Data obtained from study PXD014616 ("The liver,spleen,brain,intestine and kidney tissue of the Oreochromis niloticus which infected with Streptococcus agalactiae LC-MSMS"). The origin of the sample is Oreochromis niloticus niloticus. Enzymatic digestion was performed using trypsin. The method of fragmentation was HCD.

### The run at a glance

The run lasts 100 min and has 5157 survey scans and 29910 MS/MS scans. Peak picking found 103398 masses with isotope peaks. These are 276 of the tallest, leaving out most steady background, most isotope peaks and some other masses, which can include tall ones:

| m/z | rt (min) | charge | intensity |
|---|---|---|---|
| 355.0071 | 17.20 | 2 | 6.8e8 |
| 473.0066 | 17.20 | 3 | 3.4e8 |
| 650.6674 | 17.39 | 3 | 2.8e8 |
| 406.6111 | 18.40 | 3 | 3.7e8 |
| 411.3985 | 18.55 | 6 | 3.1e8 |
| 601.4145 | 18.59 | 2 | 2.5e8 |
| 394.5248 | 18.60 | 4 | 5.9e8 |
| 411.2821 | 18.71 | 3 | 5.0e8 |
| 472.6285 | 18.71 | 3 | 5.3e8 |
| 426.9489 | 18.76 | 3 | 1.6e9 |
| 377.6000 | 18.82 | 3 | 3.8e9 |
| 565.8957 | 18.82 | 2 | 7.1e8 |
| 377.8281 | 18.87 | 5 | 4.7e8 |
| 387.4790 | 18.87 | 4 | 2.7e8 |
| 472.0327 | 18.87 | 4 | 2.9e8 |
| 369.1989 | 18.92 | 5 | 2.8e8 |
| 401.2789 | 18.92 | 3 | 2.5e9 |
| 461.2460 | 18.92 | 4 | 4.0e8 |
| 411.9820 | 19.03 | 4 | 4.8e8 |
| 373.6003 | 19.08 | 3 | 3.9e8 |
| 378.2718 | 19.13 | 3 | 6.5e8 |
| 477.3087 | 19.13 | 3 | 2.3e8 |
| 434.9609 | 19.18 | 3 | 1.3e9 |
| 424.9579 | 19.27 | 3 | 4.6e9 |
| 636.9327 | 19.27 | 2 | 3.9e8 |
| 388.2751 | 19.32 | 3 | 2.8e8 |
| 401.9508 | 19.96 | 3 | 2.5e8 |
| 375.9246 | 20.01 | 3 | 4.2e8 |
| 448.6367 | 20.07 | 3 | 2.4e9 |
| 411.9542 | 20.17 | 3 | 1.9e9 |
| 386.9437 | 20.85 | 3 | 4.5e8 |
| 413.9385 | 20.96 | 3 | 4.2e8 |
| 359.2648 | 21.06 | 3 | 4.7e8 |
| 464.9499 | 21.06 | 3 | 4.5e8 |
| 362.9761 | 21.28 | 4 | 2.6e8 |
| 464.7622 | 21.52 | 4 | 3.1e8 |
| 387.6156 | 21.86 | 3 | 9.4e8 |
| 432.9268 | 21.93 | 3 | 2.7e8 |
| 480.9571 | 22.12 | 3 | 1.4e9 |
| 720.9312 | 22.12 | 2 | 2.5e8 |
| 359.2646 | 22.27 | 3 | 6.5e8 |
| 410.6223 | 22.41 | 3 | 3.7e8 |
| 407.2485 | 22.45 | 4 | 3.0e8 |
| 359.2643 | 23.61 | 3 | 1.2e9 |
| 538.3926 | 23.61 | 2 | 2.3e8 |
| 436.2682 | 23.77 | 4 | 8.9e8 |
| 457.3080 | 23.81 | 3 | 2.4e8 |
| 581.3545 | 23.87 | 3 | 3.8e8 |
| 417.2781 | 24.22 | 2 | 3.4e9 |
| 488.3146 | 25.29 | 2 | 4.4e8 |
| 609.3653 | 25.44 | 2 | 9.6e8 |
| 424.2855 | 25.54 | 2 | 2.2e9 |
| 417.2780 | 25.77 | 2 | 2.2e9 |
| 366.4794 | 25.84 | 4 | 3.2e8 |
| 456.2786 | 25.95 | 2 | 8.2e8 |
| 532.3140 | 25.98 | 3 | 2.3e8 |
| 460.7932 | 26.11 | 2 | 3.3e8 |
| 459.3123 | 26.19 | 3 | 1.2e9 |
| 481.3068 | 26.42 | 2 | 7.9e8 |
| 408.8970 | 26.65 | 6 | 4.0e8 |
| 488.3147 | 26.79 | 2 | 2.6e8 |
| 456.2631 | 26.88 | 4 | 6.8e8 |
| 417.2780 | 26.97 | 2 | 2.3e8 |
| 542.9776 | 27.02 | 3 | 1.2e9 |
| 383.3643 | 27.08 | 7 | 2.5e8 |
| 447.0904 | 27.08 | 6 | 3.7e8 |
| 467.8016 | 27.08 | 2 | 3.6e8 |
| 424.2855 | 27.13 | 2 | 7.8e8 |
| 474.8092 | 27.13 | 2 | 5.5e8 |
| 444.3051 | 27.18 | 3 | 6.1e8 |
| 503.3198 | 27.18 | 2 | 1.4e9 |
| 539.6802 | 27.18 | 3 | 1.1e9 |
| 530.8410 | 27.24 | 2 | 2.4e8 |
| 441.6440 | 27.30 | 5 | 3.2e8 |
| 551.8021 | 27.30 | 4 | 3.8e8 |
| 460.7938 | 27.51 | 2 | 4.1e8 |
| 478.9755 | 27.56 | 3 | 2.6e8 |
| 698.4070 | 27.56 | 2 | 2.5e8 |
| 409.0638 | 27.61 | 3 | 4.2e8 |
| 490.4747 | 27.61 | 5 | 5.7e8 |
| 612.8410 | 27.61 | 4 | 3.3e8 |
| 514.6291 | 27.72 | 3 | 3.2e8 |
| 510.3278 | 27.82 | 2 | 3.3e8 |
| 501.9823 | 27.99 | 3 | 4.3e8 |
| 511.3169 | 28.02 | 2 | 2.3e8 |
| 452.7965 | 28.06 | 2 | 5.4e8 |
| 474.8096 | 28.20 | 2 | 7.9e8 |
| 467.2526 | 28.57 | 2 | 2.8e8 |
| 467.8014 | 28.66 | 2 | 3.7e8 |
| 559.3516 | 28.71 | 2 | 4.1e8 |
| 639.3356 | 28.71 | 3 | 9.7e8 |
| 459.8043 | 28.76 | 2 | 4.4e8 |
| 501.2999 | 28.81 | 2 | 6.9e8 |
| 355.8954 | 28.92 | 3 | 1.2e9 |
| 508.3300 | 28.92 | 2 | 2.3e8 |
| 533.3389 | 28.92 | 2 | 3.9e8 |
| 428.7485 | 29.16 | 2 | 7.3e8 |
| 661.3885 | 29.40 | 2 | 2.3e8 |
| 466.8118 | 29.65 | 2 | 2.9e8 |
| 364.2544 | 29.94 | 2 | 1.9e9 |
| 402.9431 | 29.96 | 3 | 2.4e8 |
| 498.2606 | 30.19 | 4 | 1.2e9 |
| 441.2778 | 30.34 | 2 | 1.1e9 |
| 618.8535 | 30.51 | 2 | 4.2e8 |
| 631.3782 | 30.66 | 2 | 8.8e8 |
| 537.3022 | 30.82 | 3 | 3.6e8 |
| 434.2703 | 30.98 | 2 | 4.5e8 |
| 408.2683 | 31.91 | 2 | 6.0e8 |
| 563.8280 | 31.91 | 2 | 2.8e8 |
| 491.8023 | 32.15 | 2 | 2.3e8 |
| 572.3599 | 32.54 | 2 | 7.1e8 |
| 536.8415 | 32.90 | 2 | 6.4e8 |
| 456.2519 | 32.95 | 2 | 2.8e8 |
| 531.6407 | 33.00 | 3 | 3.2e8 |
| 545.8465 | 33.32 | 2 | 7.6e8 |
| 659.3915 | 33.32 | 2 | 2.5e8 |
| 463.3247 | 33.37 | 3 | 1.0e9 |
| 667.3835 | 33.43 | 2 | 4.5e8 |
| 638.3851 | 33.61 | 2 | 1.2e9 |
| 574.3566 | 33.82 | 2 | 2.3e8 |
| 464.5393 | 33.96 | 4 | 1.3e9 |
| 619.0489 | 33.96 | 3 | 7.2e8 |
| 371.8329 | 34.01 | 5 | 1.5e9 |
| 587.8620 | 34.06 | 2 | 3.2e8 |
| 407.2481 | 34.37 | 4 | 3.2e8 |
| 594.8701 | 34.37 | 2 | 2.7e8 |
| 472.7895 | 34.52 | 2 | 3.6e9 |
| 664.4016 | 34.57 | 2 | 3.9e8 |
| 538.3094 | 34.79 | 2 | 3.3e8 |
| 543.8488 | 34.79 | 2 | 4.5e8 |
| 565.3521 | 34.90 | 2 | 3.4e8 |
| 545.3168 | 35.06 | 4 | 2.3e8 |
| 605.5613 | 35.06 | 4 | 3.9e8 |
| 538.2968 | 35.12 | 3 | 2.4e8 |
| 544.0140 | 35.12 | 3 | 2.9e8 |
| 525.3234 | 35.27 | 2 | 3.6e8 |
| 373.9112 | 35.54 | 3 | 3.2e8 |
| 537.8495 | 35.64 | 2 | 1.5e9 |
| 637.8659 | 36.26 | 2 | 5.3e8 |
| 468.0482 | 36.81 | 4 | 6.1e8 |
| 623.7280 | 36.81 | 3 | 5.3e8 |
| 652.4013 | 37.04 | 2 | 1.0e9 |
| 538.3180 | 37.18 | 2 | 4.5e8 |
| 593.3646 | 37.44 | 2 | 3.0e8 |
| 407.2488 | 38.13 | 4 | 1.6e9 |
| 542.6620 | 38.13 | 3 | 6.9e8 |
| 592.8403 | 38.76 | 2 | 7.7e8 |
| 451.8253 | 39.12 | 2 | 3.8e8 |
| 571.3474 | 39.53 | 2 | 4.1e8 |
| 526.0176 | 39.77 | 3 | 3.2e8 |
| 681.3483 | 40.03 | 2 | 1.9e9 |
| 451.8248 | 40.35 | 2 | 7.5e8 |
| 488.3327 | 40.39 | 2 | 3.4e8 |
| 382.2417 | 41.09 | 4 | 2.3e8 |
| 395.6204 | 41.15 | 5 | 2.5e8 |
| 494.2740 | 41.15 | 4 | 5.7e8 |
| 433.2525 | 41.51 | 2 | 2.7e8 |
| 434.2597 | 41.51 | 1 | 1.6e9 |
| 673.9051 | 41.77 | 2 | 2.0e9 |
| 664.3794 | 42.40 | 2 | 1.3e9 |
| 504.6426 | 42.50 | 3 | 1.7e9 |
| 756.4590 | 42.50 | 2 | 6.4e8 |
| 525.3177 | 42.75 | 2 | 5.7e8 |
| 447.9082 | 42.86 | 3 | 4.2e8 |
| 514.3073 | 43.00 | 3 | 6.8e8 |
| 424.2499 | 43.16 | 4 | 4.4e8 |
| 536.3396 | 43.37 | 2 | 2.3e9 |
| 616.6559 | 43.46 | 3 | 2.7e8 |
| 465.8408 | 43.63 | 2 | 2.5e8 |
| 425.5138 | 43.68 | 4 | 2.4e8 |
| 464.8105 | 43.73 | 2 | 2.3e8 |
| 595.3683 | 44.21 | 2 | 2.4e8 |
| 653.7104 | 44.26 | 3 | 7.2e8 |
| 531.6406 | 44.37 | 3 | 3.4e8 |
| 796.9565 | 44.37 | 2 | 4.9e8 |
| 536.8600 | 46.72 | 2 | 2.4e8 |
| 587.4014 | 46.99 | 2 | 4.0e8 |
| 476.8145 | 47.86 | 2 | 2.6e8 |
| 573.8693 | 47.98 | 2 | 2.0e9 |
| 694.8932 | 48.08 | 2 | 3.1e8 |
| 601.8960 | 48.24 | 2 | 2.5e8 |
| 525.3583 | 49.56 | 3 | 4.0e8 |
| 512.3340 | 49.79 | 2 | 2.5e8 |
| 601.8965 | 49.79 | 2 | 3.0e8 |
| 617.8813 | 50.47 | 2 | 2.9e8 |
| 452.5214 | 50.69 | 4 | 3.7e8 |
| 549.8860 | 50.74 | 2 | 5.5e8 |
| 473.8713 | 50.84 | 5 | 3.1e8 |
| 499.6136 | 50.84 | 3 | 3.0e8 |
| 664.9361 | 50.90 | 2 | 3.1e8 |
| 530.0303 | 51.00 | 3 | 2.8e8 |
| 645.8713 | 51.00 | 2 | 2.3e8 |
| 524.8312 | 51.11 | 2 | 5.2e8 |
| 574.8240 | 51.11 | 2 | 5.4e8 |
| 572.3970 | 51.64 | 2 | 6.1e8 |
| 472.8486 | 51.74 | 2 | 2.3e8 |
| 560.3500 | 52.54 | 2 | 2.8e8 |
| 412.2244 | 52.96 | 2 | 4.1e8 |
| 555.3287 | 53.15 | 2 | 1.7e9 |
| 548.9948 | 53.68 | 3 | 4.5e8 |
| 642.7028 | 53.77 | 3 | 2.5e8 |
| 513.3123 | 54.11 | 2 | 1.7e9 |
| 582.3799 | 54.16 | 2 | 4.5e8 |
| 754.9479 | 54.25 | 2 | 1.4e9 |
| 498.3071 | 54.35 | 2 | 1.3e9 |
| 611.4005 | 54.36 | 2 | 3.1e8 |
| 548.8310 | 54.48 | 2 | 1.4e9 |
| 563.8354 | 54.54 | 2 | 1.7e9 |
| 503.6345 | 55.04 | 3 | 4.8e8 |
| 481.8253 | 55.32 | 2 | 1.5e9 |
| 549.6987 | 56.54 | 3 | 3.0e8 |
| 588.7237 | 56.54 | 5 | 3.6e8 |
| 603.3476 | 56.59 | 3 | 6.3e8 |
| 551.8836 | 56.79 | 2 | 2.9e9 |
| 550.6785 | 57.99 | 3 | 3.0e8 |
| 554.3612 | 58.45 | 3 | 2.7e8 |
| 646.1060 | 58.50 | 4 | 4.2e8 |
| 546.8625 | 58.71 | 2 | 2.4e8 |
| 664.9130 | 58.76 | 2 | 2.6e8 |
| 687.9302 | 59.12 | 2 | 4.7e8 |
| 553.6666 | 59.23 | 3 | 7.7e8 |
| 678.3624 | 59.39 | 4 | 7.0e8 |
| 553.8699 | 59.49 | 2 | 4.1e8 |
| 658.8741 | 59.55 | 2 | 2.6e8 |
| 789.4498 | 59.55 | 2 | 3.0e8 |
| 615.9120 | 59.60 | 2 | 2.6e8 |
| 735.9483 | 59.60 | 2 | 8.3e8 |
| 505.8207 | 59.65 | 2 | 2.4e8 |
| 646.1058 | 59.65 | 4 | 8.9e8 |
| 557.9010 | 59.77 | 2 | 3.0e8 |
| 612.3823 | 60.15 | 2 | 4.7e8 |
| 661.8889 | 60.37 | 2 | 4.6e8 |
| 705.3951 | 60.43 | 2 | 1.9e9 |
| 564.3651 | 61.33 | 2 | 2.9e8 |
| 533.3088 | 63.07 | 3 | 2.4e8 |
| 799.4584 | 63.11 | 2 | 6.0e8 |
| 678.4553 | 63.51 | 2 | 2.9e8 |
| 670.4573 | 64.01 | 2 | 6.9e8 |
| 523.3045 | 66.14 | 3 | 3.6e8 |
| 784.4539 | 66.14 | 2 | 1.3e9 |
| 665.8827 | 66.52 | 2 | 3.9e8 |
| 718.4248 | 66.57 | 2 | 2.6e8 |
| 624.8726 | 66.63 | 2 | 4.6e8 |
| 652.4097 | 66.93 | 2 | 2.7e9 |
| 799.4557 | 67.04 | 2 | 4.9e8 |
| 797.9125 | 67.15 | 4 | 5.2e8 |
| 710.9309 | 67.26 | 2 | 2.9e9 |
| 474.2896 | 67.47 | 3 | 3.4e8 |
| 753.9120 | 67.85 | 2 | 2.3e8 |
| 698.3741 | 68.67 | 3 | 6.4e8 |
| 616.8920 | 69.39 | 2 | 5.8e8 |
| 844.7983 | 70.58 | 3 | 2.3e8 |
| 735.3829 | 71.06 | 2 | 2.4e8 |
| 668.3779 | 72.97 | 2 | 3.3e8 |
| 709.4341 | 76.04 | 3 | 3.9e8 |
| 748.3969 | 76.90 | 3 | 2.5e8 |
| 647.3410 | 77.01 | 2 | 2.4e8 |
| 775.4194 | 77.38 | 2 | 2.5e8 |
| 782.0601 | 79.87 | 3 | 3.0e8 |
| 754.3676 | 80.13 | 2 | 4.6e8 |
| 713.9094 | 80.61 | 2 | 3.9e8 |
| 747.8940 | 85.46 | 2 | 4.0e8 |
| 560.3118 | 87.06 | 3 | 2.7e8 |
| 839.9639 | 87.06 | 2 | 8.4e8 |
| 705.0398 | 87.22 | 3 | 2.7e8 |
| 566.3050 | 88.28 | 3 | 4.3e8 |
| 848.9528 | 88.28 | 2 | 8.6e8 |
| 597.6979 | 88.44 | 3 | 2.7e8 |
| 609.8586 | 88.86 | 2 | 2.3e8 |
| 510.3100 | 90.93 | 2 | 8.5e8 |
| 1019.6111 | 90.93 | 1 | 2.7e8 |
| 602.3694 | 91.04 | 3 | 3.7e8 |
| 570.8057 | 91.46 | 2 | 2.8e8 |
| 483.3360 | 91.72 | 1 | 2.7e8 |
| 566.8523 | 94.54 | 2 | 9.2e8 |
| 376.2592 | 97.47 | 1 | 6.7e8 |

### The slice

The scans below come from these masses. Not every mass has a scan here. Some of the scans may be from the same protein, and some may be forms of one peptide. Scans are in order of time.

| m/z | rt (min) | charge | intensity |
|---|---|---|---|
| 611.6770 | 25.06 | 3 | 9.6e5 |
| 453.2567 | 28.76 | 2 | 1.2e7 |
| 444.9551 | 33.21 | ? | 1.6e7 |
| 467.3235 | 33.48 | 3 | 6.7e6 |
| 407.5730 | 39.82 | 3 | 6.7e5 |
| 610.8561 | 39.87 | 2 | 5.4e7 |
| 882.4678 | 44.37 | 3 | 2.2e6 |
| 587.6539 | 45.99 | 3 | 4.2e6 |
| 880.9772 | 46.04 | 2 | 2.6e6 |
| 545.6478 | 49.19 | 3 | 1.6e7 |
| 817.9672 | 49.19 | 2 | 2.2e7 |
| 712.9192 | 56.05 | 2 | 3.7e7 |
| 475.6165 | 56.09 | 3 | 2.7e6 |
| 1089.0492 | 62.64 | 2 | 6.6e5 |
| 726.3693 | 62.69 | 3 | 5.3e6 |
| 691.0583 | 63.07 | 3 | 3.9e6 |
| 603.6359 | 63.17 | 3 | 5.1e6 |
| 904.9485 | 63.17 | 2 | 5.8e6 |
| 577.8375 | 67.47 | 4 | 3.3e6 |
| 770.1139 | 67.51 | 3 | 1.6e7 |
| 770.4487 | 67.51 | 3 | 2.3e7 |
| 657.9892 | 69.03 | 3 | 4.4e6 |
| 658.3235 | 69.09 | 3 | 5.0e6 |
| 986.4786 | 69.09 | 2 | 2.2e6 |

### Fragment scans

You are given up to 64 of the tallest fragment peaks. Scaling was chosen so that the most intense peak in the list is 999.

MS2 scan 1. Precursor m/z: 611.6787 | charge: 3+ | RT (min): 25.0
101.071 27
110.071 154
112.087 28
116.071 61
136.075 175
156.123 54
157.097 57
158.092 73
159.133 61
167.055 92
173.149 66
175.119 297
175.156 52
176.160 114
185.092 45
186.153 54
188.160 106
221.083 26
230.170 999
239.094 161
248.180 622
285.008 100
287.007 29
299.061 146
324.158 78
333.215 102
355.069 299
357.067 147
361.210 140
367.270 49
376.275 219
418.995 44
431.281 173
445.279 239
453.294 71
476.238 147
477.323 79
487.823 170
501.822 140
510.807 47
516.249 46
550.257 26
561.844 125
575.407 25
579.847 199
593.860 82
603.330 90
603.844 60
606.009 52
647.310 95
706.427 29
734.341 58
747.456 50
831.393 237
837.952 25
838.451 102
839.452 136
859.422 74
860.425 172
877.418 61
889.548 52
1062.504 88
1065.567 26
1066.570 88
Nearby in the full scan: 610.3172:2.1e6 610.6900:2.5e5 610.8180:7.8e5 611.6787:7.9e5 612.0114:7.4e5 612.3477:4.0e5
Interpretation: [TMT6plex]-K[TMT6plex]GSGTLPSPSGSGSR
Match probability: 0.90
Matched peaks:
  230.170 cleaved tag
  175.119 y1
  445.279 b5 2+
  831.393 y9
  501.822 b6 2+
  647.310 y7
  593.860 b8 2+
  324.158 y7 2+
  158.092 y1-NH3
  734.341 y8
  889.548 b5
  112.087 Imm-R-NH3
  550.257 y6

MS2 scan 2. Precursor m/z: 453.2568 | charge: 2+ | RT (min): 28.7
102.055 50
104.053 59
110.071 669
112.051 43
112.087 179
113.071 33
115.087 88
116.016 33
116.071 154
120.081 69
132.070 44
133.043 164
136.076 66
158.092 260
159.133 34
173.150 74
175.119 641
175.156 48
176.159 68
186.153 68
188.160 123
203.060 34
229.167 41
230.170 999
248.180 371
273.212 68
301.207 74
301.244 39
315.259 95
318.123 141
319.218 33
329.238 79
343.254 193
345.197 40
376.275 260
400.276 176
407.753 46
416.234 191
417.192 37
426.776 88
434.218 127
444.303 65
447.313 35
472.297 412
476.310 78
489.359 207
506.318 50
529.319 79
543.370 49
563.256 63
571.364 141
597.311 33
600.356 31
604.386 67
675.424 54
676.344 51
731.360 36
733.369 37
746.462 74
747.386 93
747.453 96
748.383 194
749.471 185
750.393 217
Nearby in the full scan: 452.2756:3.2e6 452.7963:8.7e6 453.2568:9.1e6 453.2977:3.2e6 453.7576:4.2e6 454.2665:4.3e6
Interpretation: no reliable match

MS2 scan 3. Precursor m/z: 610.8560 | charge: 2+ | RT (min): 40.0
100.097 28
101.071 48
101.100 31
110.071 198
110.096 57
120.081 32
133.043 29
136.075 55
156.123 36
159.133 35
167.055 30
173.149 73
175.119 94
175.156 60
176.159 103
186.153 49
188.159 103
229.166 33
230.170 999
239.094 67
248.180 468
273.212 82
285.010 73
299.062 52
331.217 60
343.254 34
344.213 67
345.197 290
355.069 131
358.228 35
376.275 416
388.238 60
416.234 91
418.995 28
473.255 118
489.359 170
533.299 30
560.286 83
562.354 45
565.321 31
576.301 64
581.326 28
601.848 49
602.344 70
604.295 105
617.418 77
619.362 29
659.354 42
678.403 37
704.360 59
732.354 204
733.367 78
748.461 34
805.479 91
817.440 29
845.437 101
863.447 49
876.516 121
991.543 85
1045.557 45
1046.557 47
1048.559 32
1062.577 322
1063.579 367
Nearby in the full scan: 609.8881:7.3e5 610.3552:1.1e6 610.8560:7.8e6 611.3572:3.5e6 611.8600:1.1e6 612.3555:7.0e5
Interpretation: [TMT6plex]-DAGMQLK[TMT6plex]
Match probability: 0.99
Matched peaks:
  230.170 cleaved tag
  376.275 y1
  345.197 b1
  732.354 b5
  489.359 y2
  876.516 y6
  473.255 b3
  604.295 b4
  845.437 b6
  805.479 y5
  416.234 b2
  617.418 y3
  602.344 parent-NH3 2+
  576.301 a4
  388.238 a2
  704.360 a5
  601.848 parent-H2O 2+
  101.071 Imm-Q
  748.461 y4
  817.440 a6

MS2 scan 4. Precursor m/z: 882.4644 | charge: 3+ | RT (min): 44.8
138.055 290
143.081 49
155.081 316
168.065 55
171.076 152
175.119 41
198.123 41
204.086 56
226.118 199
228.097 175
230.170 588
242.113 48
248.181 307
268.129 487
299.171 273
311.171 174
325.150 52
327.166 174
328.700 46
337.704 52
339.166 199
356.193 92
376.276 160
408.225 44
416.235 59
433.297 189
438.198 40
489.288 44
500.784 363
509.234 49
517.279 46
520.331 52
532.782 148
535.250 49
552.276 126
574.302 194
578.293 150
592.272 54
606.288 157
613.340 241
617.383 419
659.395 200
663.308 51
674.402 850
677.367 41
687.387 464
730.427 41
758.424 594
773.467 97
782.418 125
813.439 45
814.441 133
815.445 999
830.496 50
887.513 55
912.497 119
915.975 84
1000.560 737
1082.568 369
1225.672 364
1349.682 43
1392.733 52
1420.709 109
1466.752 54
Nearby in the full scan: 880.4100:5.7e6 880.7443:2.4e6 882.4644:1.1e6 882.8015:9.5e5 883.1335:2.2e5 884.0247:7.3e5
Interpretation: [TMT6plex]-GETGLAGPP[Oxidation]GPP[Oxidation]GAPGAP[Oxidation]GGVGPSGK[TMT6plex]
Match probability: 0.70
Could also be: none of these, 0.30
Matched peaks:
  815.445 b7
  674.402 y5
  1000.560 y9
  758.424 b6
  230.170 cleaved tag
  268.129 internal GPP[Oxidation]
  687.387 b5
  617.383 y4
  1082.568 b10
  1225.672 y12
  500.784 y9 2+
  155.081 internal GP
  299.171 internal GLAG
  613.340 y12 2+
  659.395 a5
  339.166 internal AGPP[Oxidation]
  226.118 internal AGP
  574.302 b4
  433.297 y2
  228.097 internal P[Oxidation]GG
  311.171 internal GVGP
  327.166 internal P[Oxidation]GGV
  376.276 y1
  171.076 internal P[Oxidation]G
  782.418 y16 2+
  912.497 b8
  773.467 y6
  915.975 y19 2+
  416.235 b2
  887.513 y8
  520.331 y3
  337.704 y5 2+
  325.150 internal GPP[Oxidation]G
  830.496 y7
  509.234 internal P[Oxidation]GPP[Oxidation]GA
  535.250 internal PP[Oxidation]GPP[Oxidation]G
  143.081 internal P[Oxidation]G-CO
  242.113 internal P[Oxidation]GA
  517.279 b3
  328.700 y5-H2O 2+
  489.288 a3
  1349.682 b13
  730.427 a6
  677.367 y14 2+
  438.198 internal P[Oxidation]GPP[Oxidation]G

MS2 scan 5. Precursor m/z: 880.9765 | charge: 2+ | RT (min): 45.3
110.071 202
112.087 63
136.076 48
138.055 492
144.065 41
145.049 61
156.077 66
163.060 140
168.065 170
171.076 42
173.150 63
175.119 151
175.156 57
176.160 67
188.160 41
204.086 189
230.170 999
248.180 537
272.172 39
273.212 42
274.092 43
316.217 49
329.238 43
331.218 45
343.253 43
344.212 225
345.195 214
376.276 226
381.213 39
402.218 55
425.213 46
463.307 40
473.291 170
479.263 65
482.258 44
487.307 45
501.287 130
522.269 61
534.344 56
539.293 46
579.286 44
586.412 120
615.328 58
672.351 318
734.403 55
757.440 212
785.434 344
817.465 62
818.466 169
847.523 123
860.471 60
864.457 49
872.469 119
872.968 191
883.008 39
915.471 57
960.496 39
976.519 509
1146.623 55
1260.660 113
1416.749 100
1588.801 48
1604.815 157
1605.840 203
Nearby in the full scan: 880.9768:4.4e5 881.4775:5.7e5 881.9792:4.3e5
Interpretation: [TMT6plex]-DGVNGIP[Oxidation]GPIGPP[Oxidation]GPR
Match probability: 0.65
Could also be: none of these, 0.35
Matched peaks:
  230.170 cleaved tag
  976.519 y10
  785.434 b6
  672.351 b5
  345.195 b1
  757.440 a6
  872.968 parent-NH3 2+ isotope
  473.291 a3
  175.119 y1
  501.287 b3
  872.469 parent-NH3 2+
  1260.660 y13
  1416.749 y15
  112.087 Imm-R-NH3
  522.269 y5-NH3
  615.328 b4
  1146.623 y12
  402.218 b2
  425.213 y4-NH3
  539.293 y5
  579.286 y6-NH3
  381.213 internal IP[Oxidation]GP
  272.172 y2

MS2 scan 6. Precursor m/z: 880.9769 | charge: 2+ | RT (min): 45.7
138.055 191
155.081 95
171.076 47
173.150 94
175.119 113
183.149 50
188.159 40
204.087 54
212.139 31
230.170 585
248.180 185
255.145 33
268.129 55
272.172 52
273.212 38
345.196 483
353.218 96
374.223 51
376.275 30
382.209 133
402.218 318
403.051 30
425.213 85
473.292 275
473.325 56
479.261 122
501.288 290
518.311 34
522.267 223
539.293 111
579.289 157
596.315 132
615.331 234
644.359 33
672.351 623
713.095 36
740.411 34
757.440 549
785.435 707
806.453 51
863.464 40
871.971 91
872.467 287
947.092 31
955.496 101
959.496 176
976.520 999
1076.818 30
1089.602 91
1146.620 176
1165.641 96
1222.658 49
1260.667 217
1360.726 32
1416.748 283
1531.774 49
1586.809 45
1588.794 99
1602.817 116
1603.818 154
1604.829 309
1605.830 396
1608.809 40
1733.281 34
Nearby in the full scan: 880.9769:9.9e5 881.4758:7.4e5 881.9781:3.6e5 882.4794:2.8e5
Interpretation: [TMT6plex]-DGVNGIP[Oxidation]GPIGPP[Oxidation]GPR
Match probability: 0.75
Could also be: none of these, 0.25
Matched peaks:
  976.520 y10
  785.435 b6
  672.351 b5
  230.170 cleaved tag
  757.440 a6
  345.196 b1
  402.218 b2
  501.288 b3
  872.467 parent-NH3 2+
  1416.748 y15
  473.292 a3
  615.331 b4
  522.267 y5-NH3
  1260.667 y13
  1146.620 y12
  959.496 y10-NH3
  579.289 y6-NH3
  596.315 y6
  175.119 y1
  539.293 y5
  955.496 b8
  1165.641 b10
  155.081 internal GP
  871.971 parent-H2O 2+
  1089.602 y11
  425.213 y4-NH3
  268.129 internal P[Oxidation]GP
  272.172 y2
  806.453 y8
  374.223 a2
  1222.658 b11
  171.076 internal P[Oxidation]G
  863.464 y9
  255.145 y2-NH3
  644.359 a5

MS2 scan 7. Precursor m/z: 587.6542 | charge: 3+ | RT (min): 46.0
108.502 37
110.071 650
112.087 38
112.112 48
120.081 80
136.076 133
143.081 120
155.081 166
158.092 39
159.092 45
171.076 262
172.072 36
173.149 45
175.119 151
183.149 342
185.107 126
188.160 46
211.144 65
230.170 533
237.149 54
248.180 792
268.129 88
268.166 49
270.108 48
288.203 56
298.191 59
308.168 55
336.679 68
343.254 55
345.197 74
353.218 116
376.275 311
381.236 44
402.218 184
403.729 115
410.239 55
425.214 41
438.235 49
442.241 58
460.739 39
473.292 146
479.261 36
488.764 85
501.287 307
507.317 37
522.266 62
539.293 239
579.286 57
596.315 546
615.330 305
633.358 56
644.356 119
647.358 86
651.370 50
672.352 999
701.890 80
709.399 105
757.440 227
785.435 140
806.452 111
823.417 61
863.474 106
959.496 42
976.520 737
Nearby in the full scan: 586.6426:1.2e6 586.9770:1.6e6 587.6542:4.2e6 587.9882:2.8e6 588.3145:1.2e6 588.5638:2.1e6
Interpretation: [TMT6plex]-DGVNGIP[Oxidation]GPIGPP[Oxidation]GPR
Match probability: 0.70
Could also be: none of these, 0.30
Matched peaks:
  672.352 b5
  976.520 y10
  596.315 y6
  230.170 cleaved tag
  183.149 internal PI-CO
  501.287 b3
  615.330 b4
  171.076 internal P[Oxidation]G
  539.293 y5
  757.440 a6
  402.218 b2
  155.081 internal GP
  175.119 y1
  473.292 a3
  785.435 b6
  143.081 internal P[Oxidation]G-CO
  644.356 a5
  403.729 y8 2+
  806.452 y8
  863.474 y9
  709.399 y7
  268.129 internal P[Oxidation]GP
  488.764 y10 2+
  345.197 b1
  211.144 internal PI
  522.266 y5-NH3
  442.241 y4
  579.286 y6-NH3
  268.166 internal GPI
  438.235 internal P[Oxidation]GPIG
  959.496 y10-NH3
  425.214 y4-NH3
  158.092 y1-NH3
  112.087 Imm-R-NH3
  172.072 internal NG

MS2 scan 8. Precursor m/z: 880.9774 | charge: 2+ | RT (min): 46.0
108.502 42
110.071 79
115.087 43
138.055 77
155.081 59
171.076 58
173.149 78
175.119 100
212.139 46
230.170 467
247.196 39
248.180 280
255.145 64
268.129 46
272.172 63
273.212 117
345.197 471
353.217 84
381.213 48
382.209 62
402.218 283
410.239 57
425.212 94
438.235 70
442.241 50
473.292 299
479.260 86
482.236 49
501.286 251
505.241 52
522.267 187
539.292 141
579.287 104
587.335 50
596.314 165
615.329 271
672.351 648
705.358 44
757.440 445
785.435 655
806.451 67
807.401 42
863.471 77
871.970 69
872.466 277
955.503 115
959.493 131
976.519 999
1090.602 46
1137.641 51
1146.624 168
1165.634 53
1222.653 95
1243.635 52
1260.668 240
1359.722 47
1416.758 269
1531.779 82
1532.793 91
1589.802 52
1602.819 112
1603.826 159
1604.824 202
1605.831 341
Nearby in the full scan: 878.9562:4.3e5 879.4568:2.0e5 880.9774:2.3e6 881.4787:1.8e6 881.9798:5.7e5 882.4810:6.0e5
Interpretation: [TMT6plex]-DGVNGIP[Oxidation]GPIGPP[Oxidation]GPR
Match probability: 0.75
Could also be: none of these, 0.25
Matched peaks:
  976.519 y10
  785.435 b6
  672.351 b5
  345.197 b1
  230.170 cleaved tag
  757.440 a6
  473.292 a3
  402.218 b2
  872.466 parent-NH3 2+
  615.329 b4
  1416.758 y15
  501.286 b3
  1260.668 y13
  522.267 y5-NH3
  1146.624 y12
  596.314 y6
  539.292 y5
  959.493 y10-NH3
  955.503 b8
  579.287 y6-NH3
  175.119 y1
  1222.653 b11
  425.212 y4-NH3
  863.471 y9
  438.235 internal P[Oxidation]GPIG
  871.970 parent-H2O 2+
  806.451 y8
  255.145 y2-NH3
  272.172 y2
  155.081 internal GP
  171.076 internal P[Oxidation]G
  1165.634 b10
  1243.635 y13-NH3
  1137.641 a10
  442.241 y4
  587.335 a4
  381.213 internal IP[Oxidation]GP
  268.129 internal P[Oxidation]GP

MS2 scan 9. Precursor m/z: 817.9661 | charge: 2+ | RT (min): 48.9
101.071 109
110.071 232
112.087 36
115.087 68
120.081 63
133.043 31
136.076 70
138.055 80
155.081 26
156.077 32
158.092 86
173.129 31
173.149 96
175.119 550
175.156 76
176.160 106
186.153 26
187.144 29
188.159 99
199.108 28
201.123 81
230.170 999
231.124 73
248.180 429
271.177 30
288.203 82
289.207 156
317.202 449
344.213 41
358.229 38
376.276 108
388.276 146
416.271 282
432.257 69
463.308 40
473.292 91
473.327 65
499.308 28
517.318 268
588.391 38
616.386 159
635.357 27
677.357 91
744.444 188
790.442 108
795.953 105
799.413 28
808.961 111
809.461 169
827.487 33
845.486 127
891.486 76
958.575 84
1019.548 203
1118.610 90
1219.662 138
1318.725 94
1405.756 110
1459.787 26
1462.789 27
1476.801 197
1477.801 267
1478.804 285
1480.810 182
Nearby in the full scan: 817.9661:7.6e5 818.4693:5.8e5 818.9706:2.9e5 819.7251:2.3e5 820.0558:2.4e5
Interpretation: [TMT6plex]-SVTVQTISGTGSLR
Match probability: 0.99
Matched peaks:
  230.170 cleaved tag
  175.119 y1
  317.202 b1
  416.271 b2
  517.318 b3
  1019.548 y10
  744.444 b5
  809.461 parent-H2O 2+ isotope
  616.386 b4
  289.207 a1
  388.276 a2
  1219.662 y12
  845.486 b6
  808.961 parent-H2O 2+
  101.071 Imm-Q
  790.442 y8
  1318.725 y13
  677.357 y7
  1118.610 y11
  158.092 y1-NH3
  958.575 b7
  288.203 y2
  201.123 internal VT
  891.486 y9
  432.257 y4
  588.391 a4
  112.087 Imm-R-NH3
  827.487 b6-H2O
  173.129 internal VT-CO
  271.177 y2-NH3
  499.308 b3-H2O

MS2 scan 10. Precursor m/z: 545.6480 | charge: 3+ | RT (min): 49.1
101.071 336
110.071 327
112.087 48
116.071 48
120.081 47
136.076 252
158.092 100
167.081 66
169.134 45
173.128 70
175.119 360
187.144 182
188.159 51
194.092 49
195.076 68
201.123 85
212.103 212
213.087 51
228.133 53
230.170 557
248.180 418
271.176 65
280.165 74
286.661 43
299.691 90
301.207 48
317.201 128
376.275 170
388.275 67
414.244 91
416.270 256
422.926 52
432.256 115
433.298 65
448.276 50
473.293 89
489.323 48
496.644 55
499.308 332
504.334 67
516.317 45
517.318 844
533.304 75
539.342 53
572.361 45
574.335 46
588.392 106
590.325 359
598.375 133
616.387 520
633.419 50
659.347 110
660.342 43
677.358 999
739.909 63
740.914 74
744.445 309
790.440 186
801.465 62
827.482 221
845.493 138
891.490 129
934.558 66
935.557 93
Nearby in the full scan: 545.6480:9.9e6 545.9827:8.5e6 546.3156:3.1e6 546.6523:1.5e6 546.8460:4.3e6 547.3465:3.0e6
The same neutral mass as scan 9, at another charge and at about the same time. The peaks in common include scan 9's b4, b5, b6, y1, y4, y7, y8 and y9.
Interpretation: [TMT6plex]-SVTVQTISGTGSLR
Match probability: 0.99
Matched peaks:
  677.358 y7
  517.318 b3
  230.170 cleaved tag
  616.387 b4
  175.119 y1
  590.325 y6
  101.071 Imm-Q
  499.308 b3-H2O
  744.445 b5
  416.270 b2
  827.482 b6-H2O
  790.440 y8
  845.493 b6
  598.375 b4-H2O
  891.490 y9
  317.201 b1
  432.256 y4
  659.347 y7-H2O
  588.392 a4
  158.092 y1-NH3
  414.244 y4-H2O
  201.123 internal VT
  533.304 y5
  173.128 internal VT-CO
  388.275 a2
  271.176 y2-NH3
  228.133 internal VQ
  489.323 a3
  112.087 Imm-R-NH3
  286.661 y6-H2O 2+

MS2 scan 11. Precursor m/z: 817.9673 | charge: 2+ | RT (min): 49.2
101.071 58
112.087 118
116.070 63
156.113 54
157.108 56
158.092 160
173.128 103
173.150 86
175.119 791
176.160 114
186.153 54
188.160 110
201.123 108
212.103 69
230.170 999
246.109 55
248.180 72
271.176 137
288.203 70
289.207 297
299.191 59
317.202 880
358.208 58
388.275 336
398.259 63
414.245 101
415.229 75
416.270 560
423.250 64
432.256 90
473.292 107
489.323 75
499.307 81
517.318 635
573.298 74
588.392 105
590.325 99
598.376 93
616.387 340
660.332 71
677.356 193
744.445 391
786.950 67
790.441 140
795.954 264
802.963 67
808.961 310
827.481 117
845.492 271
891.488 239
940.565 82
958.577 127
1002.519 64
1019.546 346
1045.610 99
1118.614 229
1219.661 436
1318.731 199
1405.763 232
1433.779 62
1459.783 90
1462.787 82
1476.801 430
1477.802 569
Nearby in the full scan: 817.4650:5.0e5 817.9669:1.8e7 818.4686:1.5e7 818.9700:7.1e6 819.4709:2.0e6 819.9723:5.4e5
Same neutral mass as scan 10, at another charge and at about the same time. Shared peaks include that scan's b5, b6, y1, y4, y6, y7, y8 and y9.
Interpretation: [TMT6plex]-SVTVQTISGTGSLR
Match probability: 0.99
Matched peaks:
  230.170 cleaved tag
  317.202 b1
  175.119 y1
  517.318 b3
  416.270 b2
  1219.661 y12
  744.445 b5
  1019.546 y10
  616.387 b4
  388.275 a2
  808.961 parent-H2O 2+
  289.207 a1
  845.492 b6
  891.488 y9
  1118.614 y11
  1318.731 y13
  677.356 y7
  158.092 y1-NH3
  790.441 y8
  271.176 y2-NH3
  958.577 b7
  112.087 Imm-R-NH3
  827.481 b6-H2O
  201.123 internal VT
  588.392 a4
  173.128 internal VT-CO
  414.245 y4-H2O
  590.325 y6
  1045.610 b8
  598.376 b4-H2O
  432.256 y4
  940.565 b7-H2O
  499.307 b3-H2O
  489.323 a3
  415.229 y4-NH3
  573.298 y6-NH3
  660.332 y7-NH3
  288.203 y2
  1002.519 y10-NH3
  398.259 b2-H2O
  101.071 Imm-Q
  358.208 y3-NH3
  157.108 y1-H2O
  246.109 internal SGT

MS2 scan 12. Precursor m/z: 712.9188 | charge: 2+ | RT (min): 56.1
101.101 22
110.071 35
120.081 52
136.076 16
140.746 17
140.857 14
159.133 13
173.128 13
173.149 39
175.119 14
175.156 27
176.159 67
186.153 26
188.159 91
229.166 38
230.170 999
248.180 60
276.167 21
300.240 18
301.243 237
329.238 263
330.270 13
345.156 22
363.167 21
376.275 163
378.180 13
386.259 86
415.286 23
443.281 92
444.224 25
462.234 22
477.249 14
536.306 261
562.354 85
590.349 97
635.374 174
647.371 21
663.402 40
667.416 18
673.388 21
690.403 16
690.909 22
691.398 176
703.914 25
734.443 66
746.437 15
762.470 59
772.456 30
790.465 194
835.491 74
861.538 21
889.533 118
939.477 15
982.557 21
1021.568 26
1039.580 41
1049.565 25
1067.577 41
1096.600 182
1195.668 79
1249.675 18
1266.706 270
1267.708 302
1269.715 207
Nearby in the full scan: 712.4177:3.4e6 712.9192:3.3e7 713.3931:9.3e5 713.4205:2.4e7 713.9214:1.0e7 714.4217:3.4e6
Interpretation: [TMT6plex]-VGGFTVVC[Carbamidomethyl]K[TMT6plex]
Match probability: 0.99
Matched peaks:
  230.170 cleaved tag
  329.238 b1
  536.306 y2
  301.243 a1
  790.465 b6
  1096.600 y8
  691.398 b5
  635.374 y3
  376.275 y1
  889.533 b7
  590.349 b4
  443.281 b3
  386.259 b2
  562.354 a4
  835.491 y5
  734.443 y4
  762.470 a6
  120.081 Imm-F
  1039.580 y7
  663.402 a5
  772.456 b6-H2O
  1021.568 y7-H2O
  703.914 parent-H2O 2+
  1049.565 b8
  415.286 a3
  861.538 a7
  982.557 y6
  363.167 internal GGFT
  673.388 b5-H2O

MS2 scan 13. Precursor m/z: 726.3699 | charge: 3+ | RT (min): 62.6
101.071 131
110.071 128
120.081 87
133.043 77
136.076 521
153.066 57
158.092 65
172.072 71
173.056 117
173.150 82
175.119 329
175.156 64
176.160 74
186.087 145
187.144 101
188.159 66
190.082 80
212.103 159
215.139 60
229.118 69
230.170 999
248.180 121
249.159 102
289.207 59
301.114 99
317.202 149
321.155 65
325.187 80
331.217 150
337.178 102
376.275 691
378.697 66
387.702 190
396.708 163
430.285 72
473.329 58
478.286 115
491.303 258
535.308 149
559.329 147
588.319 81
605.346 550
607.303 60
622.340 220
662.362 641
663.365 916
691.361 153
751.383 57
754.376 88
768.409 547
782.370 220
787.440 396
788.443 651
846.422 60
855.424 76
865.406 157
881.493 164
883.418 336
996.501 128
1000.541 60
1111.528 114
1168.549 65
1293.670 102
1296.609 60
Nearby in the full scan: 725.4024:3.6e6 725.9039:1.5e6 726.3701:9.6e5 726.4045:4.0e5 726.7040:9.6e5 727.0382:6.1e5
Interpretation: [TMT6plex]-TFGSC[Carbamidomethyl]TLDGQLYNDK[TMT6plex]
Match probability: 0.99
Matched peaks:
  230.170 cleaved tag
  376.275 y1
  605.346 y3
  768.409 y4
  136.076 Imm-Y
  883.418 b6
  491.303 y2
  782.370 b5
  622.340 b4
  881.493 y5
  865.406 b6-H2O
  331.217 b1
  535.308 b3
  101.071 Imm-Q
  996.501 b7
  478.286 b2
  1111.528 b8
  301.114 internal DGQ
  754.376 a5
  120.081 Imm-F
  588.319 y3-NH3
  133.043 Imm-C(cam)
  855.424 a6
  1168.549 b9
  1296.609 b10
  751.383 y4-NH3

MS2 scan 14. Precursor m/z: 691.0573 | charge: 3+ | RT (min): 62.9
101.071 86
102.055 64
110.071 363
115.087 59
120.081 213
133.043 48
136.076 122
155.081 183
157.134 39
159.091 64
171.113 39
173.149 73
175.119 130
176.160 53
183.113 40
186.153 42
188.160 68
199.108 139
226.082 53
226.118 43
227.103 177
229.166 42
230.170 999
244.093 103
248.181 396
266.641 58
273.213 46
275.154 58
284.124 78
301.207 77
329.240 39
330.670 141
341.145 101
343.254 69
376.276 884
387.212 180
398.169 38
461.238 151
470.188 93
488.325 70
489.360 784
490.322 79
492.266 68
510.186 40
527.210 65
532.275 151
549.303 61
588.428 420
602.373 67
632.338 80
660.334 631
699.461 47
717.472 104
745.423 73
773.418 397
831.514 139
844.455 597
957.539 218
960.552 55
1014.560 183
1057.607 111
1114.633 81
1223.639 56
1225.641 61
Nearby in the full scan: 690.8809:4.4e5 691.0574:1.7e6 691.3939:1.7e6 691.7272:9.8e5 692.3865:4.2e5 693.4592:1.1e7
Interpretation: [TMT6plex]-AC[Carbamidomethyl]AQLALGPENEVLK[TMT6plex]
Match probability: 0.99
Matched peaks:
  230.170 cleaved tag
  376.276 y1
  489.360 y2
  660.334 b4
  844.455 b6
  588.428 y3
  773.418 b5
  957.539 b7
  1014.560 b8
  155.081 internal GP
  227.103 internal PE
  461.238 b2
  532.275 b3
  199.108 internal PE-CO
  831.514 y5
  1057.607 y7
  717.472 y4
  244.093 internal EN
  341.145 internal PEN
  470.188 internal PENE
  101.071 Imm-Q
  1114.633 y8
  632.338 a4
  284.124 internal GPE
  301.207 b1
  745.423 a5
  102.055 Imm-E
  549.303 y8-NH3 2+
  1223.639 b10-NH3
  960.552 y6
  226.082 internal EN-H2O
  133.043 Imm-C(cam)
  699.461 y4-H2O
  273.213 a1
  171.113 internal LG
  398.169 internal GPEN

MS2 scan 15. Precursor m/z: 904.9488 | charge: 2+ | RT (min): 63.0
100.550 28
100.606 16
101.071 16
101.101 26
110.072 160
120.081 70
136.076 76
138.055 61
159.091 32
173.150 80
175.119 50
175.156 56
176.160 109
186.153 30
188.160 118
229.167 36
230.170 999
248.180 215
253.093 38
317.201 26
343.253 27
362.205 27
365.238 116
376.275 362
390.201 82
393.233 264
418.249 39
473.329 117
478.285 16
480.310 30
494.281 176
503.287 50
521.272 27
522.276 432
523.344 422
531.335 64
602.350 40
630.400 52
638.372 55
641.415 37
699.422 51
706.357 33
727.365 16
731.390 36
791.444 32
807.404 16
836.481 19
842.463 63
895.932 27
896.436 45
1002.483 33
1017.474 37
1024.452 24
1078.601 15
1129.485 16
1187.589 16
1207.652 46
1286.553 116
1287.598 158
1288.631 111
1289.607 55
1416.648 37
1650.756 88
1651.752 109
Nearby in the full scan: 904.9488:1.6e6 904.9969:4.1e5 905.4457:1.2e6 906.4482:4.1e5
Interpretation: [TMT6plex]-YEPSTC[Carbamidomethyl]GFDFK[TMT6plex]
Match probability: 0.99
Matched peaks:
  230.170 cleaved tag
  522.276 b2
  523.344 y2
  376.275 y1
  393.233 b1
  494.281 a2
  1286.553 b9
  365.238 a1
  136.076 Imm-Y
  120.081 Imm-F
  842.463 y5
  638.372 y3
  896.436 parent-NH3 2+
  1416.648 y10
  1002.483 y6
  706.357 b4
  895.932 parent-H2O 2+
  1024.452 b7
  807.404 b5

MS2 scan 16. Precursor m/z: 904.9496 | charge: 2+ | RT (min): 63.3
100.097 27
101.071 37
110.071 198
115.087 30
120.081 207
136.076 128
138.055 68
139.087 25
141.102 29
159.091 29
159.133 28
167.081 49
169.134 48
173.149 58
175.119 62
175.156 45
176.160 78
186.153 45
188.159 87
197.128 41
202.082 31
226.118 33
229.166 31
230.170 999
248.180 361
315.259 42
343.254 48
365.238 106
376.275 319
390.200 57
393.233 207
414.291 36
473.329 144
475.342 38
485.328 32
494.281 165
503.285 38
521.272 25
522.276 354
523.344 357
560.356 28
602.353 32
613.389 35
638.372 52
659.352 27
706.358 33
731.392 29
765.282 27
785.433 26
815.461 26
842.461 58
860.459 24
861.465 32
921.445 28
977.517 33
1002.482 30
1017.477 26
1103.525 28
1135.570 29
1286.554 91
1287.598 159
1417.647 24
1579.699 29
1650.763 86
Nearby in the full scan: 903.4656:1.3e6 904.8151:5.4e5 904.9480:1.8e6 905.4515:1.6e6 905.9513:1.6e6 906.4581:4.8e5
The same precursor as scan 15 and at about the same time. Shared peaks include that scan's b2, b4, b9, y1, y2, y3, y5 and y6.
Interpretation: [TMT6plex]-YEPSTC[Carbamidomethyl]GFDFK[TMT6plex]
Match probability: 0.99
Matched peaks:
  230.170 cleaved tag
  523.344 y2
  522.276 b2
  376.275 y1
  393.233 b1
  120.081 Imm-F
  494.281 a2
  136.076 Imm-Y
  365.238 a1
  1286.554 b9
  842.461 y5
  638.372 y3
  706.358 b4
  1002.482 y6
  785.433 y4

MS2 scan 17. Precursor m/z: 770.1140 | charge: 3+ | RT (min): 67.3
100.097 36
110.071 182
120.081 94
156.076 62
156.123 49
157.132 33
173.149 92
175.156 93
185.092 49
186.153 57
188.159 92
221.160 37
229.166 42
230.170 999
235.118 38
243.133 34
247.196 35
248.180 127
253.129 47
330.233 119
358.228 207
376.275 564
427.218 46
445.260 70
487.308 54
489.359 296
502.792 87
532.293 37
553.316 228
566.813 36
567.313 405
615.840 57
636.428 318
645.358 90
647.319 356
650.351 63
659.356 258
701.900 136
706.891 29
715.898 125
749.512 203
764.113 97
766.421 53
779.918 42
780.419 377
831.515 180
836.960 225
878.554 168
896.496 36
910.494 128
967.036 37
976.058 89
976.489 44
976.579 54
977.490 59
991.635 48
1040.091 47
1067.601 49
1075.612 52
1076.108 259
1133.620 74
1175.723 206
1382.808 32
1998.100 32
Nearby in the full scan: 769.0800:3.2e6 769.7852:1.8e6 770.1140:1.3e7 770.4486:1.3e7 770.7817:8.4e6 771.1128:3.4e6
Interpretation: [TMT6plex]-QSSDK[TMT6plex]EPSIELFIK[TMT6plex]
Match probability: 0.99
Matched peaks:
  230.170 cleaved tag
  376.275 y1
  567.313 b6 2+
  780.419 b10 2+
  647.319 b4
  636.428 y3
  489.359 y2
  659.356 b8 2+
  836.960 b11 2+
  358.228 b1
  1175.723 y8
  749.512 y4
  831.515 y10 2+
  878.554 y5
  910.494 b12 2+
  715.898 b9 2+
  330.233 a1
  764.113 parent-H2O 3+
  120.081 Imm-F
  976.058 y13 2+
  502.792 b5 2+
  1133.620 b6
  445.260 b2
  650.351 b8-H2O 2+
  615.840 b7 2+
  487.308 internal K[TMT6plex]E
  185.092 internal PS
  991.635 y6
  427.218 internal EPSI
  967.036 b13 2+
  532.293 b3
  243.133 internal IE
  706.891 b9-H2O 2+

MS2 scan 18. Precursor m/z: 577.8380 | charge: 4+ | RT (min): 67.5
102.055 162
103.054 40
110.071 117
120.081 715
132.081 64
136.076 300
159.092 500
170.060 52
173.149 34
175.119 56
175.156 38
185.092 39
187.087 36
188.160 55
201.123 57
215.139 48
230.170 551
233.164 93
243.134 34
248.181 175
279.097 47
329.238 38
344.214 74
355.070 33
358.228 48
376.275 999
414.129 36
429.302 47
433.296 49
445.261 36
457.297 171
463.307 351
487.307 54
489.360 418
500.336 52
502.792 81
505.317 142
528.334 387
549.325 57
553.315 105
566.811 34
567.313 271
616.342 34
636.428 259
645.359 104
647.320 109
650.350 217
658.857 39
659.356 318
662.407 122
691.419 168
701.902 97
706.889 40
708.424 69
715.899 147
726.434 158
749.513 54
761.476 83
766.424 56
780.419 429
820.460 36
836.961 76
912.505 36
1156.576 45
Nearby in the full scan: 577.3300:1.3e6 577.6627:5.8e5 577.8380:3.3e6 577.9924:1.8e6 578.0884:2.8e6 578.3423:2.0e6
Same neutral mass as scan 17, in a different charge state and at about the same time. The peaks in common include that scan's b8 2+, b9 2+, b10 2+, b11 2+, y1, y2, y3 and y4.
Interpretation: [TMT6plex]-QSSDK[TMT6plex]EPSIELFIK[TMT6plex]
Match probability: 0.99
Matched peaks:
  376.275 y1
  120.081 Imm-F
  230.170 cleaved tag
  780.419 b10 2+
  489.360 y2
  659.356 b8 2+
  567.313 b6 2+
  636.428 y3
  650.350 b8-H2O 2+
  102.055 Imm-E
  715.899 b9 2+
  647.320 b4
  502.792 b5 2+
  836.961 b11 2+
  201.123 internal SI
  749.513 y4
  487.307 internal K[TMT6plex]E
  358.228 b1
  215.139 internal IE-CO
  706.889 b9-H2O 2+
  185.092 internal PS
  445.261 b2
  243.134 internal IE

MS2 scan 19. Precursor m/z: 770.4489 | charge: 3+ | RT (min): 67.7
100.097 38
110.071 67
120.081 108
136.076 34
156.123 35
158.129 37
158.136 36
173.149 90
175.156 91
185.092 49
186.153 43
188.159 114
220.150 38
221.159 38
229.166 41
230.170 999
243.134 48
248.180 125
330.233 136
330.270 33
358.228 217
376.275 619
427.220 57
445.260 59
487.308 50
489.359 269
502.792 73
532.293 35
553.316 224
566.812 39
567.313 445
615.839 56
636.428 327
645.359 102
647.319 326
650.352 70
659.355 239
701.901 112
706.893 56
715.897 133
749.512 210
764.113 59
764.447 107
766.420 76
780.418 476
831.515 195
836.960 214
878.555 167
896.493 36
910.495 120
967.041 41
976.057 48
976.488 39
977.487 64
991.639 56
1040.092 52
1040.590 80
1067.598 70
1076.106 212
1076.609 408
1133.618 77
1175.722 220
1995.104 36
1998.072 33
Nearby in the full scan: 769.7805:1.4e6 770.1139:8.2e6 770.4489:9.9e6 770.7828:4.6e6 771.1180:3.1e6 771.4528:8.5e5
Interpretation: [TMT6plex]-QSSDK[TMT6plex]EPSIELFIK[TMT6plex] as its M+1 isotope
Match probability: 0.99
Matched peaks:
  230.170 cleaved tag
  376.275 y1
  780.418 b10 2+
  567.313 b6 2+
  636.428 y3
  647.319 b4
  489.359 y2
  659.355 b8 2+
  1175.722 y8
  358.228 b1
  836.960 b11 2+
  749.512 y4
  831.515 y10 2+
  878.555 y5
  330.233 a1
  715.897 b9 2+
  910.495 b12 2+
  120.081 Imm-F
  764.447 parent-NH3 3+
  1133.618 b6
  502.792 b5 2+
  650.352 b8-H2O 2+
  445.260 b2
  764.113 parent-H2O 3+
  427.220 internal EPSI
  991.639 y6
  706.893 b9-H2O 2+
  615.839 b7 2+
  487.308 internal K[TMT6plex]E
  185.092 internal PS
  976.057 y13 2+
  243.134 internal IE
  967.041 b13 2+
  532.293 b3

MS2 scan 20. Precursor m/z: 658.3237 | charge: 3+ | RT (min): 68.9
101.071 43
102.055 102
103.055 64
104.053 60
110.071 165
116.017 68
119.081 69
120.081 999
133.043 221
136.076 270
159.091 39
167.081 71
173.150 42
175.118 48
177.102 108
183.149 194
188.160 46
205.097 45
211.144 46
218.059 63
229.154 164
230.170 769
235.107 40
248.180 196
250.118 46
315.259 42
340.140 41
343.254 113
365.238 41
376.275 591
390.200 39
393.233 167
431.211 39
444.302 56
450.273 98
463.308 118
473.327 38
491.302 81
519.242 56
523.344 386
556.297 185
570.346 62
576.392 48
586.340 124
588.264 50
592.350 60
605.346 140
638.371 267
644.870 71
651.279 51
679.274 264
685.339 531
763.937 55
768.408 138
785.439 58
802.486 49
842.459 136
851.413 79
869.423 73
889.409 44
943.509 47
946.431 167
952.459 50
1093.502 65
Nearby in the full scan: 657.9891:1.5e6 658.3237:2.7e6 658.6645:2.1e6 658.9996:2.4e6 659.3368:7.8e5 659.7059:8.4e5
Interpretation: [TMT6plex]-YYEPSTC[Carbamidomethyl]GFDFK[TMT6plex] as its M+1 isotope
Match probability: 0.99
Matched peaks:
  120.081 Imm-F
  230.170 cleaved tag
  376.275 y1
  685.339 b3
  523.344 y2
  136.076 Imm-Y
  638.371 y3
  133.043 Imm-C(cam)
  556.297 b2
  393.233 b1
  768.408 y4-NH3
  842.459 y5
  177.102 internal GF-CO
  102.055 Imm-E
  851.413 b5-H2O
  869.423 b5
  218.059 internal C[Carbamidomethyl]G
  785.439 y4
  952.459 b6-H2O
  205.097 internal GF
  365.238 a1

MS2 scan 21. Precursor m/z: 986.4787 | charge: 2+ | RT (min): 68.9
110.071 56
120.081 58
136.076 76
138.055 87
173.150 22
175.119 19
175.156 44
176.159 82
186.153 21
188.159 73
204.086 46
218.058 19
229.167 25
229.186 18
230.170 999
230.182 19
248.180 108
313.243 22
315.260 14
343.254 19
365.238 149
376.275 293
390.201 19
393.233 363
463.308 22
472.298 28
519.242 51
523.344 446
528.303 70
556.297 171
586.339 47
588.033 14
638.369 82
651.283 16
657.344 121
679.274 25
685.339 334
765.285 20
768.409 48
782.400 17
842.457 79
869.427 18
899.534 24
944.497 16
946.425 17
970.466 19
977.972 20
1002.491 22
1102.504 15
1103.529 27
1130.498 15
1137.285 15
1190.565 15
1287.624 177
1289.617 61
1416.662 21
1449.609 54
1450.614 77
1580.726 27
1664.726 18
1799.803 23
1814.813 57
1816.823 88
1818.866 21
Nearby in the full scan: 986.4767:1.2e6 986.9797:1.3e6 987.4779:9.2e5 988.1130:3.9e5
Relative to scan 16, this peptide measures about 163.06 Da heavier. The peaks in common include scan 16's b1, y1, y2, y3, y5 and y6. Moved by the same mass: scan 16's b2 to 685.339 (b3 here), b4 to 869.427 (b5 here), b9 to 1449.609 (b10 here).
Interpretation: [TMT6plex]-YYEPSTC[Carbamidomethyl]GFDFK[TMT6plex]
Match probability: 0.99
Matched peaks:
  230.170 cleaved tag
  523.344 y2
  393.233 b1
  685.339 b3
  376.275 y1
  1287.624 y9
  556.297 b2
  365.238 a1
  657.344 a3
  638.369 y3
  842.457 y5
  1450.614 b10 isotope
  136.076 Imm-Y
  528.303 a2
  120.081 Imm-F
  1449.609 b10
  768.409 y4-NH3
  1103.529 y7
  1002.491 y6
  1416.662 y10
  977.972 parent-NH3 2+
  970.466 b6
  218.058 internal C[Carbamidomethyl]G
  869.427 b5
  782.400 b4
  1190.565 y8
  1130.498 b7
  1102.504 a7

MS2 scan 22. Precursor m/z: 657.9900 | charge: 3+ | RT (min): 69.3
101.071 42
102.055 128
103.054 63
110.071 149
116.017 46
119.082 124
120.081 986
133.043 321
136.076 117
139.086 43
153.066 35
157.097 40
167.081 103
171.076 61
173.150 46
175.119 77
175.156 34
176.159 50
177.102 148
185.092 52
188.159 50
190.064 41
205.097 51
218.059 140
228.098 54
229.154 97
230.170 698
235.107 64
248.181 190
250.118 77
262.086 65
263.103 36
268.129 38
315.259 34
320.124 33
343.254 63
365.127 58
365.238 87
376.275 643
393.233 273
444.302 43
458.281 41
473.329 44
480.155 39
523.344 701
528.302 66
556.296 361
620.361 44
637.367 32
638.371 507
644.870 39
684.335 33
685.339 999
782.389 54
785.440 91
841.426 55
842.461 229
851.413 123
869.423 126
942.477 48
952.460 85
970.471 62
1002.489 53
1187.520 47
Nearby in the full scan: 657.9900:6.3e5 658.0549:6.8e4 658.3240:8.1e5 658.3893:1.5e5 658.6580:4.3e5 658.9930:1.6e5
The same neutral mass as scan 21, at another charge and at about the same time. Recurring here: that scan's b4, b5, b6, y1, y2, y3, y5 and y6.
Interpretation: [TMT6plex]-YYEPSTC[Carbamidomethyl]GFDFK[TMT6plex]
Match probability: 0.99
Matched peaks:
  685.339 b3
  120.081 Imm-F
  523.344 y2
  230.170 cleaved tag
  376.275 y1
  638.371 y3
  556.296 b2
  133.043 Imm-C(cam)
  393.233 b1
  842.461 y5
  177.102 internal GF-CO
  218.059 internal C[Carbamidomethyl]G
  102.055 Imm-E
  869.423 b5
  851.413 b5-H2O
  136.076 Imm-Y
  167.081 internal PS-H2O
  785.440 y4
  365.238 a1
  952.460 b6-H2O
  528.302 a2
  262.086 internal TC[Carbamidomethyl]
  235.107 internal FD-CO
  970.471 b6
  365.127 internal C[Carbamidomethyl]GF
  841.426 a5
  782.389 b4
  1002.489 y6
  185.092 internal PS
  205.097 internal GF
  942.477 a6
  1187.520 b8
  620.361 y3-H2O
  190.064 internal C[Carbamidomethyl]G-CO
  157.097 internal PS-CO
  480.155 internal C[Carbamidomethyl]GFD
  263.103 internal FD
  320.124 internal GFD

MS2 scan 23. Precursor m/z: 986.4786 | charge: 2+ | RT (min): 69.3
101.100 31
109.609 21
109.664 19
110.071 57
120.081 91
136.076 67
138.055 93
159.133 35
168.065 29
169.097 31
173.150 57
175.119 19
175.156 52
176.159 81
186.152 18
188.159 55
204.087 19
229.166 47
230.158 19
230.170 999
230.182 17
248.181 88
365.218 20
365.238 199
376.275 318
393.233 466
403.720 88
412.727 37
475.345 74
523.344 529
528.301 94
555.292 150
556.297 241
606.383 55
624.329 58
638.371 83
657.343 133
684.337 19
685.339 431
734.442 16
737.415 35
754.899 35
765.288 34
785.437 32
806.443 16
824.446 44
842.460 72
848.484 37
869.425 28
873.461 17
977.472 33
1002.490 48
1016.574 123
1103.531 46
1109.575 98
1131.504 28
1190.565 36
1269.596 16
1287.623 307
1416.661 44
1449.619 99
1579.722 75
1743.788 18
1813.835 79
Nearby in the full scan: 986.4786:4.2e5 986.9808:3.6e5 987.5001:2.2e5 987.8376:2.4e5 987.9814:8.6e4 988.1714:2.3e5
The same precursor as scan 21 and at about the same time. Recurring here: that scan's y2, y3, y5, y6, y7, y8, y9 and y10.
Interpretation: [TMT6plex]-YYEPSTC[Carbamidomethyl]GFDFK[TMT6plex]
Match probability: 0.99
Matched peaks:
  230.170 cleaved tag
  523.344 y2
  393.233 b1
  685.339 b3
  376.275 y1
  1287.623 y9
  556.297 b2
  365.238 a1
  657.343 a3
  1449.619 b10
  528.301 a2
  120.081 Imm-F
  638.371 y3
  1579.722 y11
  842.460 y5
  136.076 Imm-Y
  1002.490 y6
  1103.531 y7
  1416.661 y10
  824.446 y5-H2O
  1190.565 y8
  977.472 parent-H2O 2+
  785.437 y4
  869.425 b5

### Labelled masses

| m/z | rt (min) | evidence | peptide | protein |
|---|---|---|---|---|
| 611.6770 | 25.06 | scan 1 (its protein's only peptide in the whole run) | [TMT6plex]-K[TMT6plex]GSGTLPSPSGSGSR | EML1 (rests on one peptide) |
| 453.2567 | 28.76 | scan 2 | unknown | - |
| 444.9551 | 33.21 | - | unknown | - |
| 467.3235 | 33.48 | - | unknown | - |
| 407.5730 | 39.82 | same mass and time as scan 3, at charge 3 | [TMT6plex]-DAGMQLK[TMT6plex] | GOT2 |
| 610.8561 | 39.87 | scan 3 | [TMT6plex]-DAGMQLK[TMT6plex] | GOT2 |
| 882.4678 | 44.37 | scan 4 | [TMT6plex]-GETGLAGPP[Oxidation]GPP[Oxidation]GAPGAP[Oxidation]GGVGPSGK[TMT6plex] (uncertain) | COL1A3, if the peptide is right |
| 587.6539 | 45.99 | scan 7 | [TMT6plex]-DGVNGIP[Oxidation]GPIGPP[Oxidation]GPR (uncertain) | COL1A3, if the peptide is right |
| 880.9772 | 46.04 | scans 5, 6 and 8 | [TMT6plex]-DGVNGIP[Oxidation]GPIGPP[Oxidation]GPR (uncertain) | COL1A3, if the peptide is right |
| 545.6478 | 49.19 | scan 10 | [TMT6plex]-SVTVQTISGTGSLR | GOT2 |
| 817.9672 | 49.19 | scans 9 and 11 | [TMT6plex]-SVTVQTISGTGSLR | GOT2 |
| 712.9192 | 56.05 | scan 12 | [TMT6plex]-VGGFTVVC[Carbamidomethyl]K[TMT6plex] | GOT2 |
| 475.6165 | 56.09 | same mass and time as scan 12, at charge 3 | [TMT6plex]-VGGFTVVC[Carbamidomethyl]K[TMT6plex] | GOT2 |
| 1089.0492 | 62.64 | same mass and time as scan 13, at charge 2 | [TMT6plex]-TFGSC[Carbamidomethyl]TLDGQLYNDK[TMT6plex] | COL1A3 |
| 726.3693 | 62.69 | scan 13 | [TMT6plex]-TFGSC[Carbamidomethyl]TLDGQLYNDK[TMT6plex] | COL1A3 |
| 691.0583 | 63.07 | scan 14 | [TMT6plex]-AC[Carbamidomethyl]AQLALGPENEVLK[TMT6plex] | GOT2 |
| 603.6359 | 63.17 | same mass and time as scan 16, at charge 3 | [TMT6plex]-YEPSTC[Carbamidomethyl]GFDFK[TMT6plex] | GOT2 |
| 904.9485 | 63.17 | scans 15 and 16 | [TMT6plex]-YEPSTC[Carbamidomethyl]GFDFK[TMT6plex] | GOT2 |
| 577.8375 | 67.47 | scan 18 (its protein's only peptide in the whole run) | [TMT6plex]-QSSDK[TMT6plex]EPSIELFIK[TMT6plex] | CLIC2 (rests on one peptide) |
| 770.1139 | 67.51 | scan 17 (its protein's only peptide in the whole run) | [TMT6plex]-QSSDK[TMT6plex]EPSIELFIK[TMT6plex] | CLIC2 (rests on one peptide) |
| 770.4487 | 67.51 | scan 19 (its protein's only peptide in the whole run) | [TMT6plex]-QSSDK[TMT6plex]EPSIELFIK[TMT6plex] as its M+1 isotope | CLIC2 (rests on one peptide) |
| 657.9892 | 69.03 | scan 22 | [TMT6plex]-YYEPSTC[Carbamidomethyl]GFDFK[TMT6plex] | GOT2 |
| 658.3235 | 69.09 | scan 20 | [TMT6plex]-YYEPSTC[Carbamidomethyl]GFDFK[TMT6plex] as its M+1 isotope | GOT2 |
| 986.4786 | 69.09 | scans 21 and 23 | [TMT6plex]-YYEPSTC[Carbamidomethyl]GFDFK[TMT6plex] | GOT2 |

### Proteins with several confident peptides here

- Scans 3, 9, 10, 11, 12, 14, 15, 16, 20, 21, 22 and 23: 6 peptides of Aspartate aminotransferase (GOT2, A0A669C215). These scans cover residues 106-120, 124-137, 169-175, 179-190 and 286-294 of its 449 residues.